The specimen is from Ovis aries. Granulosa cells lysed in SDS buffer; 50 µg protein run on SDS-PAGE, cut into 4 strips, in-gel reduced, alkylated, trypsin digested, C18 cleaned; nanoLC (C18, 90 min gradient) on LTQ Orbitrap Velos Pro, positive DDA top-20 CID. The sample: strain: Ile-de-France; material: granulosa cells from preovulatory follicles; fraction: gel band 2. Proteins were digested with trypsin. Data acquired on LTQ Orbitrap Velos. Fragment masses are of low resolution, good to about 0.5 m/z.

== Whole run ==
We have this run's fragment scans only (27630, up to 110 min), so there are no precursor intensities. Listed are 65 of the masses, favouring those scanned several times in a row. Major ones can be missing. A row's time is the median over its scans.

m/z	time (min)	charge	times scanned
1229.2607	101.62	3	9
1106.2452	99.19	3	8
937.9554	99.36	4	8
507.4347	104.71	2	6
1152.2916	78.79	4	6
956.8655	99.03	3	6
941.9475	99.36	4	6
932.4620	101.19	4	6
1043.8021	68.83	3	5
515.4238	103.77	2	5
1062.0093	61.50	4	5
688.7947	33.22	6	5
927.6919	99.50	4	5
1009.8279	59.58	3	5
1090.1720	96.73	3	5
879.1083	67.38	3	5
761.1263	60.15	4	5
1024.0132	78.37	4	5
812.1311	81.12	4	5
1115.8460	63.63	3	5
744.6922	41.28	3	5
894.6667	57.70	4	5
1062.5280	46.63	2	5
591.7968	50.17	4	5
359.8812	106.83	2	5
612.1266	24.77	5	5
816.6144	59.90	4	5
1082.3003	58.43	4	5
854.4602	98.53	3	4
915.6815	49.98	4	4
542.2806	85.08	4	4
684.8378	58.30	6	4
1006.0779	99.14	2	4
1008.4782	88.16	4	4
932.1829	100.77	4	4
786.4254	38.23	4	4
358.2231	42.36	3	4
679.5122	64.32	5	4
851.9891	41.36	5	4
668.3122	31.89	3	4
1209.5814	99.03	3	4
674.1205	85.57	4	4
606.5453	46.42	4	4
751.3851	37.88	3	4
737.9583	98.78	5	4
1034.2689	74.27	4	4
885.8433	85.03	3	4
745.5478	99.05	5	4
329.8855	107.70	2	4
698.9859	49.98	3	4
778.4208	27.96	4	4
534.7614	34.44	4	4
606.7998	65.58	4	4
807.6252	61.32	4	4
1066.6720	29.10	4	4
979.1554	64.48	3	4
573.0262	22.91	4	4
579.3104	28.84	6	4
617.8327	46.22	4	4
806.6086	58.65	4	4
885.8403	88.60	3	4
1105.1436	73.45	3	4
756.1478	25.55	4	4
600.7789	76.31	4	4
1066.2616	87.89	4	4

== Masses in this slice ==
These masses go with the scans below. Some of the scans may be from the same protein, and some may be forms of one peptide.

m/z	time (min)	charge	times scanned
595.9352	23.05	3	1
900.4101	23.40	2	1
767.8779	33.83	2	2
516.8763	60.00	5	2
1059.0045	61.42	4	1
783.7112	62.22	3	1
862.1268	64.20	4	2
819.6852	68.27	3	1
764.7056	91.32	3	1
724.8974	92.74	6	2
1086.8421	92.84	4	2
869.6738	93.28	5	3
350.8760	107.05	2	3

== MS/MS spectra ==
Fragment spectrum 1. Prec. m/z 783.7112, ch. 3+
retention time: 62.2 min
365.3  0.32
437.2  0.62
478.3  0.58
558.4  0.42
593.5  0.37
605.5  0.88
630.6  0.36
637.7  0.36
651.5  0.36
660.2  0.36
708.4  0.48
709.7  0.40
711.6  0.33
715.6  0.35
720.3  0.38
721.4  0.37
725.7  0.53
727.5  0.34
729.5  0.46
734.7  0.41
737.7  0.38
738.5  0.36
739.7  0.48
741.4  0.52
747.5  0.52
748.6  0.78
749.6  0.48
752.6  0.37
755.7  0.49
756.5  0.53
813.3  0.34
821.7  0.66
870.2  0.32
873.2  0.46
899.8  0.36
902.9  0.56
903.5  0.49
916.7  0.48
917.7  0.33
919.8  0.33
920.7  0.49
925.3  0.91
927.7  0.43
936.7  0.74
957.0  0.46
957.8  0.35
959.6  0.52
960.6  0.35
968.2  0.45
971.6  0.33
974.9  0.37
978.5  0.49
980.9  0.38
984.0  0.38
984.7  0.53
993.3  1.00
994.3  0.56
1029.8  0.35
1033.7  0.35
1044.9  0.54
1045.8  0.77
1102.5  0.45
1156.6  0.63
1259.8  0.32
Identified fragments:
  605.5 y5
  720.3 y6
  920.7 y8
  637.7 y11++
  936.7 y17++
  993.3 y18++
  365.3 b4
  593.5 b6
  715.6 b14++
  873.2 b17++
  1033.7 b20++
  1102.5 b21++
  478.3 b5 or y13+++
  708.4 b7 or y19+++
  821.7 y15++ or b8
Proposed sequence: AVGHLDDLPGTLSDLSDLHAHK with a calcium ion in place of two protons (+37.947 Da) (unlocalised)
Assignment confidence: 0.90
Protein: Hemoglobin subunit alpha-1/2 (P68240) (or a close relative)

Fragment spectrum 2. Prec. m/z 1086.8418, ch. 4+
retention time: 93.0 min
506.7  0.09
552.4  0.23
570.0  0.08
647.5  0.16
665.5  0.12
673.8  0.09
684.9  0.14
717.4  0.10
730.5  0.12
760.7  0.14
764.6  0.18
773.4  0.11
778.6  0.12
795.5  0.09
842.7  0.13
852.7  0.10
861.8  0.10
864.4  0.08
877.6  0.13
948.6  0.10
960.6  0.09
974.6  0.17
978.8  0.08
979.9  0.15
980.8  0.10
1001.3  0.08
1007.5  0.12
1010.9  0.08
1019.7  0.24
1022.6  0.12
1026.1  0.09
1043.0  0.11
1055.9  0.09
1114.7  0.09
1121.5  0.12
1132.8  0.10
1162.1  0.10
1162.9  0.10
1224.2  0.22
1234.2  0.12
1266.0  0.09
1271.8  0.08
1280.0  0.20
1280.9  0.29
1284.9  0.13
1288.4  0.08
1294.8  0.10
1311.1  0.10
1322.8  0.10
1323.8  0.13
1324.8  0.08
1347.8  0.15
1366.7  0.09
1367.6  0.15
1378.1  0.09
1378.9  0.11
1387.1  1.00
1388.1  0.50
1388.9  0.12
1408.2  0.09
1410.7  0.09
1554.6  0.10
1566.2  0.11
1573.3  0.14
Identified fragments:
  948.6 y9
  1019.7 y10
  1132.8 y11
  1280.0 y12
  1387.1 y26++
  552.4 b5
  665.5 b6
  778.6 b7
  877.6 b8
  978.8 b9
  1162.9 b11
  1322.8 b12
  730.5 b13++
  647.5 b6-H2O
Proposed sequence: LLSHTLLVTLAC[Carbamidomethyl]HLPNDFTPAVHASLDKFLANVSTVLTSK
Assignment confidence: 0.90
Protein: a variant or close relative of Hemoglobin subunit alpha-1/2 (P68240)

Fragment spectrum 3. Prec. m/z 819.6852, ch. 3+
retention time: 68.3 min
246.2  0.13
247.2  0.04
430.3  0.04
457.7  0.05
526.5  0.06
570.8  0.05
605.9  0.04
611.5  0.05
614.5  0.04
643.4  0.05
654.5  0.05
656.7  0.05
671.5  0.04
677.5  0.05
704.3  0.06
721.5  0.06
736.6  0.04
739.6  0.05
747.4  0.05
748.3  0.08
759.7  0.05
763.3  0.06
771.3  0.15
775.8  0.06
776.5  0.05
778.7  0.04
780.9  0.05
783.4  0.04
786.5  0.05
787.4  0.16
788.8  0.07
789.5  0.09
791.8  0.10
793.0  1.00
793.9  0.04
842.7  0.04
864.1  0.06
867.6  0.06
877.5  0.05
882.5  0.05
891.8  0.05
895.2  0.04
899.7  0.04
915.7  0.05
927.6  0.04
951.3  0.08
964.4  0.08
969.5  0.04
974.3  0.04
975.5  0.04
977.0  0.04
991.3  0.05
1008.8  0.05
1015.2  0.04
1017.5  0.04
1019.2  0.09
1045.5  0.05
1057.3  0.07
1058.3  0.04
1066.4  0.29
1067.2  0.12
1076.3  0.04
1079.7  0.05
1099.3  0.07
Identified fragments: no ion series assigned
Proposed sequence: unknown

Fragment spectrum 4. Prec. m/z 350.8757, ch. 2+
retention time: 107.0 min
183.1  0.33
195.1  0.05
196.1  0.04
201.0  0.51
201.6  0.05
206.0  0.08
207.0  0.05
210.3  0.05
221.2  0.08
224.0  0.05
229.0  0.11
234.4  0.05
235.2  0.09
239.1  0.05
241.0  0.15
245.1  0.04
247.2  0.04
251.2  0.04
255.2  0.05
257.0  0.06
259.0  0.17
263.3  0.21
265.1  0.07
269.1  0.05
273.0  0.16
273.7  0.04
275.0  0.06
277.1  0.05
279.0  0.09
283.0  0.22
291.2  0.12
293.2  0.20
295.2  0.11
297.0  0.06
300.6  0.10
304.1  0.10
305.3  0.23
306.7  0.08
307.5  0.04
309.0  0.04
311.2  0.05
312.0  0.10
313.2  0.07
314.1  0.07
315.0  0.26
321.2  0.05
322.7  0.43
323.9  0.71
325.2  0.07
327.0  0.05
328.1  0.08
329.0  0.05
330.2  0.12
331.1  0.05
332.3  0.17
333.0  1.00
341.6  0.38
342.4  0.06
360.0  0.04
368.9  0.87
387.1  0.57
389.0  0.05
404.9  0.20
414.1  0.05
Identified fragments: no ion series assigned
Proposed sequence: no confident match

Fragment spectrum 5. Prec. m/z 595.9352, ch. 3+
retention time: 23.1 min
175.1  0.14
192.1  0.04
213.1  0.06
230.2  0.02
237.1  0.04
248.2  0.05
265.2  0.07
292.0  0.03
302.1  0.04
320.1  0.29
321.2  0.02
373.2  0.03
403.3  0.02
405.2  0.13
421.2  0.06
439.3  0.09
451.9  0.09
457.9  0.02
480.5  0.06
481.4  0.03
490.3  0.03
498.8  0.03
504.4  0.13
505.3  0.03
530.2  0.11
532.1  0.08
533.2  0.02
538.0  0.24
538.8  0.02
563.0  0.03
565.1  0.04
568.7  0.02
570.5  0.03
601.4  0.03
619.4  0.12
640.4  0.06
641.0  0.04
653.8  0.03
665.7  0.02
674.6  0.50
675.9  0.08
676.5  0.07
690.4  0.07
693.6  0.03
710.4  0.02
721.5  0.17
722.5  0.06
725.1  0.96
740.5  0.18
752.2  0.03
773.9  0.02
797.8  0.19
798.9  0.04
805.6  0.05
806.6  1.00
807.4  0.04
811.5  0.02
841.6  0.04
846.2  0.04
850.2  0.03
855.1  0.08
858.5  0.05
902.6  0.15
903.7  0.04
Identified fragments:
  248.2 y2
  721.5 y7
  858.5 y8
  480.5 y9++
  530.2 y10++
  674.6 y12++
  725.1 y13++
  806.6 y14++
  538.0 y14+++
  175.1 b2
  439.3 b4
  320.1 b3-H2O
  722.5 y7 isotope
Proposed sequence: SSYTC[Carbamidomethyl]EVTHEGSTVTK
Assignment confidence: 0.99
Protein: Ig-like domain-containing protein (JEQ12_007521, A0A836CU14)

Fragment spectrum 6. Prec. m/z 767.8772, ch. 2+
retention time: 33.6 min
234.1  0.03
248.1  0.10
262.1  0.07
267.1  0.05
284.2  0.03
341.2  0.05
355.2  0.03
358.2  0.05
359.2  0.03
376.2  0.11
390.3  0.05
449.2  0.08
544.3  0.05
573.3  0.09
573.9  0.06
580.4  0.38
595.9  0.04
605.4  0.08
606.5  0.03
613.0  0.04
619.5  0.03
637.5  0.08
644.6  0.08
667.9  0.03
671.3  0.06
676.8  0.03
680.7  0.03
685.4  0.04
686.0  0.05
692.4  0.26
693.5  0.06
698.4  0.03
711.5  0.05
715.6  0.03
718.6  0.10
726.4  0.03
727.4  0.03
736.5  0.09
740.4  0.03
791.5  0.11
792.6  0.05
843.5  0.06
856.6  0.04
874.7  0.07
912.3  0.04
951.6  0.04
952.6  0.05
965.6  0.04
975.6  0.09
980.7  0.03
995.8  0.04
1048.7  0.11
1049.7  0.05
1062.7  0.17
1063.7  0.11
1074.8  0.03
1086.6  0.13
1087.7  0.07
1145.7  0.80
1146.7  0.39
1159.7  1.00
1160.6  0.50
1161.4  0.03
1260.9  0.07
Identified fragments: no ion series assigned
Proposed sequence: none found

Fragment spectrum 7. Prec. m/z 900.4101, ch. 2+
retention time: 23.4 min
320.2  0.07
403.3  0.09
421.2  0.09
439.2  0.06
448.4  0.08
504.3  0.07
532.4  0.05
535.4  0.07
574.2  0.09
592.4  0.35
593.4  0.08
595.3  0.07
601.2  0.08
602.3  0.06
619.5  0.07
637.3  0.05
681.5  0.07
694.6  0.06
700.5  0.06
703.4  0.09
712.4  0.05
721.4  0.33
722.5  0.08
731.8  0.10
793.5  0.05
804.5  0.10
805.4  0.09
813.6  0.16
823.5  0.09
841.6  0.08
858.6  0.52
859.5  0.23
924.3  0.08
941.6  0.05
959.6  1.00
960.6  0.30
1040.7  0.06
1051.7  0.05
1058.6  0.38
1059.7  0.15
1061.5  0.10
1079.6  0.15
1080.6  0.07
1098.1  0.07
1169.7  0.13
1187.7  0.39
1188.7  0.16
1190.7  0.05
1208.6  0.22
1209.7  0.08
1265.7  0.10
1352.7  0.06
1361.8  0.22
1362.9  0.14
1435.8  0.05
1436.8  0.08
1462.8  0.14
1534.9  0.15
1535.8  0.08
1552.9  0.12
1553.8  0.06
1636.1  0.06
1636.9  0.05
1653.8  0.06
Against scan 5, this peptide measures about 14.02 Da heavier. Shared peaks include scan 5's b4, y7 and y8. Moved by the same mass, divided by the ion's charge: scan 5's y12++ to 681.5, y13++ to 731.8, y14++ to 813.6.
Identified fragments:
  448.4 y4
  535.4 y5
  592.4 y6
  721.4 y7
  858.6 y8
  959.6 y9
  1058.6 y10
  1187.7 y11
  1361.8 y12
  681.5 y12++
  1462.8 y13
  731.8 y13++
  813.6 y14++
  439.2 b4
  1079.6 b9
  1208.6 b10
  1265.7 b11
  1352.7 b12
  1552.9 b14
  1653.8 b15
  703.4 y7-H2O
  941.6 y9-H2O
  1040.7 y10-H2O
  1169.7 y11-H2O
  804.5 y14-H2O++
  320.2 b3-H2O
  421.2 b4-H2O
  595.3 b5-H2O
  823.5 b7-H2O
  1061.5 b9-H2O
  1190.7 b10-H2O
  1435.8 b13-H2O
  1534.9 b14-H2O
  593.4 y6 isotope
  722.5 y7 isotope
  859.5 y8 isotope
  960.6 y9 isotope
  1059.7 y10 isotope
  1080.6 b9 isotope
  1188.7 y11 isotope
  1209.7 b10 isotope
  1362.9 y12 isotope
  1553.8 b14 isotope
Proposed sequence: SSYTC[Propionamide]EVTHEGSTVTK
Assignment confidence: 0.90
Protein: Ig-like domain-containing protein (JEQ12_007521, A0A836CU14)

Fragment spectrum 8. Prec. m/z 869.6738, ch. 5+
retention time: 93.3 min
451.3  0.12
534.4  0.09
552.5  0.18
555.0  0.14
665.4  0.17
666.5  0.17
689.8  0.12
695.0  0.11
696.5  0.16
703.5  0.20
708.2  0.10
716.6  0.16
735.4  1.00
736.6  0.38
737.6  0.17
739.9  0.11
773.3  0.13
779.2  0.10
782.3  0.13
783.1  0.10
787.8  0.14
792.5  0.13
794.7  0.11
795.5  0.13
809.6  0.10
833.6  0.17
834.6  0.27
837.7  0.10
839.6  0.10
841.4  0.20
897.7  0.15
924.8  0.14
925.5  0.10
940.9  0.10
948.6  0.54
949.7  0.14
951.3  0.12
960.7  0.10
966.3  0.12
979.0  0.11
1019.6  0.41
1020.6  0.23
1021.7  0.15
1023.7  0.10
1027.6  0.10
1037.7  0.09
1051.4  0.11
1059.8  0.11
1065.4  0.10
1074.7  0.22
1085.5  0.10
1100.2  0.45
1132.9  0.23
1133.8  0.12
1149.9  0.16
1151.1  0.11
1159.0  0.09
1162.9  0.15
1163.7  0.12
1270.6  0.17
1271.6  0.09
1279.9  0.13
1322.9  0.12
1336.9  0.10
The same neutral mass as scan 2, at another charge and at about the same time. The peaks in common include scan 2's b5, b6, b11, b12, y9, y10, y11 and y12.
Identified fragments:
  735.4 y7
  834.6 y8
  948.6 y9
  1019.6 y10
  1132.9 y11
  1279.9 y12
  966.3 y18++
  1051.4 y20++
  451.3 b4
  552.5 b5
  665.4 b6
  1162.9 b11
  1322.9 b12
  1023.7 b18++
  534.4 b5-H2O
  960.7 b9-H2O
  736.6 y7 isotope
  949.7 y9 isotope
  1020.6 y10 isotope
  1133.8 y11 isotope
  1163.7 b11 isotope
Proposed sequence: LLSHTLLVTLAC[Carbamidomethyl]HLPNDFTPAVHASLDKFLANVSTVLTSK
Assignment confidence: 0.99
Protein: a variant or close relative of Hemoglobin subunit alpha-1/2 (P68240)

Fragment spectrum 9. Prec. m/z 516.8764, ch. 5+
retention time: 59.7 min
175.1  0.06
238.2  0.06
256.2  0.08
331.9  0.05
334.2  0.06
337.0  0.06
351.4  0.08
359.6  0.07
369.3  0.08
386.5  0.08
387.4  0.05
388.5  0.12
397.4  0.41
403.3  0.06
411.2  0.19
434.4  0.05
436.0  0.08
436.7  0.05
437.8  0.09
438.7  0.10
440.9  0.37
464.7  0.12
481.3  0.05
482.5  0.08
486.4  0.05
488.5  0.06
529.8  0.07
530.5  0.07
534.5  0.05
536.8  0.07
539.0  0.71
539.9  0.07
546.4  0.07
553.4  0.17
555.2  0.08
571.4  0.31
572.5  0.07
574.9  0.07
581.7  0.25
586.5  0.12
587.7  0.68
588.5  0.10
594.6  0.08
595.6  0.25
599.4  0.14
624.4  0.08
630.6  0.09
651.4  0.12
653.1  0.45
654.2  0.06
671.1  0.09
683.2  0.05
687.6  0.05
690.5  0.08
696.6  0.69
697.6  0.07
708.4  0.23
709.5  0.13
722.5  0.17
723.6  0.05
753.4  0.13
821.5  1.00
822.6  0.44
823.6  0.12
Identified fragments:
  175.1 y1
  553.4 y4
  624.4 y5
  437.8 y7++
  555.2 y15+++
  587.7 y16+++
  708.4 b7
  821.5 b8
  411.2 b8++
  722.5 b21+++
  539.0 b11++ or y9++
  595.6 b12++ or y10++
  653.1 y11++ or b19+++
  696.6 y12++ or b14++
  753.4 y13++ or b15++
  709.5 b7 isotope
  822.6 b8 isotope
Proposed sequence: AVGHLDDLPGTLSDLSDLHAHKLR
Assignment confidence: 0.99
Protein: Hemoglobin subunit alpha-1/2 (P68240) (or a close relative)

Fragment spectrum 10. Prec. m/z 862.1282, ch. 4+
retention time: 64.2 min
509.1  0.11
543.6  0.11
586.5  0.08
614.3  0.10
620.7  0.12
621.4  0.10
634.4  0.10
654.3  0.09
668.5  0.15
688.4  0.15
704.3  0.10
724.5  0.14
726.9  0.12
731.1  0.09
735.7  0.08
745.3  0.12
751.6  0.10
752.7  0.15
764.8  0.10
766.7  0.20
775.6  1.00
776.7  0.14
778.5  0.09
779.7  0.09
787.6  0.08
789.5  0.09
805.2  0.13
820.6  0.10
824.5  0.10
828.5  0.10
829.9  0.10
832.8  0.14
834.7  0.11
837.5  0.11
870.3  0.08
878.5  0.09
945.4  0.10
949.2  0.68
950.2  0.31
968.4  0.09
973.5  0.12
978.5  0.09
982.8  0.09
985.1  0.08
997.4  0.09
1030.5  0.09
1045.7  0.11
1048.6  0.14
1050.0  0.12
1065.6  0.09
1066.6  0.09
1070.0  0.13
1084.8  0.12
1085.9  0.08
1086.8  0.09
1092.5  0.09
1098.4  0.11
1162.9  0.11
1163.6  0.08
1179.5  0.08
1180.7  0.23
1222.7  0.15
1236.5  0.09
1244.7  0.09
Identified fragments: no ion series assigned
Proposed sequence: unknown

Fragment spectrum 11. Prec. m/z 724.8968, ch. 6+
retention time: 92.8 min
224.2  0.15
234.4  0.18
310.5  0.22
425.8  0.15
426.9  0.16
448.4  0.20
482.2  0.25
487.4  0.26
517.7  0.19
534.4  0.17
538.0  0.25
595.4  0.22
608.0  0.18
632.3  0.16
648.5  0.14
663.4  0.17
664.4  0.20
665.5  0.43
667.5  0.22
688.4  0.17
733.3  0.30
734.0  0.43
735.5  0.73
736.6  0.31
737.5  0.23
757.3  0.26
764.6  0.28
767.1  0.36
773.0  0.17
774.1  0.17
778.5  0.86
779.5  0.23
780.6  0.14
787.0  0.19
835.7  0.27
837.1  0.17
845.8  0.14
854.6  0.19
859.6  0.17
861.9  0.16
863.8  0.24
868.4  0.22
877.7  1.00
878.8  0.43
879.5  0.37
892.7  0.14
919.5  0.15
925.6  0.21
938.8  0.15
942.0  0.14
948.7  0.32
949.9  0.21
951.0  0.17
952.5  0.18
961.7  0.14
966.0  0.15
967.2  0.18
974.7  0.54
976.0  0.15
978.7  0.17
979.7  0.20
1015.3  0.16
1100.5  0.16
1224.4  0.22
The same neutral mass as scan 2, in a different charge state and at about the same time. Recurring here: that scan's b6, b7, b8, b9 and y9.
Identified fragments:
  448.4 y4
  648.5 y6
  735.5 y7
  948.7 y9
  665.5 b6
  778.5 b7
  877.7 b8
  978.7 b9
  787.0 b14++
  835.7 b15++
  534.4 b5-H2O
  892.7 b16++ or y25+++
  736.6 y7 isotope
  779.5 b7 isotope
  878.8 b8 isotope
Proposed sequence: LLSHTLLVTLAC[Carbamidomethyl]HLPNDFTPAVHASLDKFLANVSTVLTSK
Assignment confidence: 0.99
Protein: a variant or close relative of Hemoglobin subunit alpha-1/2 (P68240)

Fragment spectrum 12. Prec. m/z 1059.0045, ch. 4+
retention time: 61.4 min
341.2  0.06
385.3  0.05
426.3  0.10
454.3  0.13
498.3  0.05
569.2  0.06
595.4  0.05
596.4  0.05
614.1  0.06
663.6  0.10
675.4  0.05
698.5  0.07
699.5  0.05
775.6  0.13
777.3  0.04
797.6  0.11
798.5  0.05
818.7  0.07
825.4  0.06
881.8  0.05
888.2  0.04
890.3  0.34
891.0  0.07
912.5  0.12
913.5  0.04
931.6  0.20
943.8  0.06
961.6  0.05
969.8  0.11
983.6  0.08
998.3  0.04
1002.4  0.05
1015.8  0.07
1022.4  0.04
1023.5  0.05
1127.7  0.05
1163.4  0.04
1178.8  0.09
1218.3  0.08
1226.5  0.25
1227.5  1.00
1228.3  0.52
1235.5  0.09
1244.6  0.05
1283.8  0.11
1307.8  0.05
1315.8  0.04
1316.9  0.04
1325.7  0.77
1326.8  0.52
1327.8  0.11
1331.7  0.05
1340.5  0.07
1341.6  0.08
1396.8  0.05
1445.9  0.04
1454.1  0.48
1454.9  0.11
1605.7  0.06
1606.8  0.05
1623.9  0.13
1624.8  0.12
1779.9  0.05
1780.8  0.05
Identified fragments: no ion series assigned
Proposed sequence: no peptide assigned

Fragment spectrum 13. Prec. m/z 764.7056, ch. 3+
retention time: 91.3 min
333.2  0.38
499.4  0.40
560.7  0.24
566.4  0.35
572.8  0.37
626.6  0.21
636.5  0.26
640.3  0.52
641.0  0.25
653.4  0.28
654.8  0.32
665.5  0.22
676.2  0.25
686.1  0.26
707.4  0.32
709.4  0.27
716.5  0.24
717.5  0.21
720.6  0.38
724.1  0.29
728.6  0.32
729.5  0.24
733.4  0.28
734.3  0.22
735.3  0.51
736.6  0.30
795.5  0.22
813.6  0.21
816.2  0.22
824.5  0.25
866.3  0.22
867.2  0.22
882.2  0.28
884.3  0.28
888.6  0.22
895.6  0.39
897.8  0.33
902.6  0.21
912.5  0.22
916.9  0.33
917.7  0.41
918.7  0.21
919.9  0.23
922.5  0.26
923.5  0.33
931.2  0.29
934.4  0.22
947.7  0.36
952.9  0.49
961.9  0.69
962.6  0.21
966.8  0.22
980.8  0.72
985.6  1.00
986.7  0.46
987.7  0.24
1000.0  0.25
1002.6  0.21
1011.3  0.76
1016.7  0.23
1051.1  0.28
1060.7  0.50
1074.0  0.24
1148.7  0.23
Identified fragments: no ion series assigned
Proposed sequence: unknown

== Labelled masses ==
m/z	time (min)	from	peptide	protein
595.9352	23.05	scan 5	SSYTC[Carbamidomethyl]EVTHEGSTVTK	Ig-like domain-containing protein (A0A836CU14)
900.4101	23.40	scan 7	SSYTC[Propionamide]EVTHEGSTVTK	Ig-like domain-containing protein (A0A836CU14)
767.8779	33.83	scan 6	unlabelled	-
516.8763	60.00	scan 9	AVGHLDDLPGTLSDLSDLHAHKLR	Hemoglobin subunit alpha-1/2 (P68240) (or a close relative)
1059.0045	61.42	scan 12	unlabelled	-
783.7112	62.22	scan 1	AVGHLDDLPGTLSDLSDLHAHK + a calcium ion in place of two protons (+37.947 Da) (site open)	Hemoglobin subunit alpha-1/2 (P68240) (or a close relative)
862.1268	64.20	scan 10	unlabelled	-
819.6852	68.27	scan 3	unlabelled	-
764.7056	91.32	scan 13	unlabelled	-
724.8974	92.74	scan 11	LLSHTLLVTLAC[Carbamidomethyl]HLPNDFTPAVHASLDKFLANVSTVLTSK	a variant or close relative of Hemoglobin subunit alpha-1/2 (P68240)
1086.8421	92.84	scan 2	LLSHTLLVTLAC[Carbamidomethyl]HLPNDFTPAVHASLDKFLANVSTVLTSK	a variant or close relative of Hemoglobin subunit alpha-1/2 (P68240)
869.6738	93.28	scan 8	LLSHTLLVTLAC[Carbamidomethyl]HLPNDFTPAVHASLDKFLANVSTVLTSK	a variant or close relative of Hemoglobin subunit alpha-1/2 (P68240)
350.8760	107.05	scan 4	unlabelled	-

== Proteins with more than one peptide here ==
- Scans 1, 2, 8, 9 and 11: 3 peptides of Hemoglobin subunit alpha-1/2 (P68240) or of its close relatives.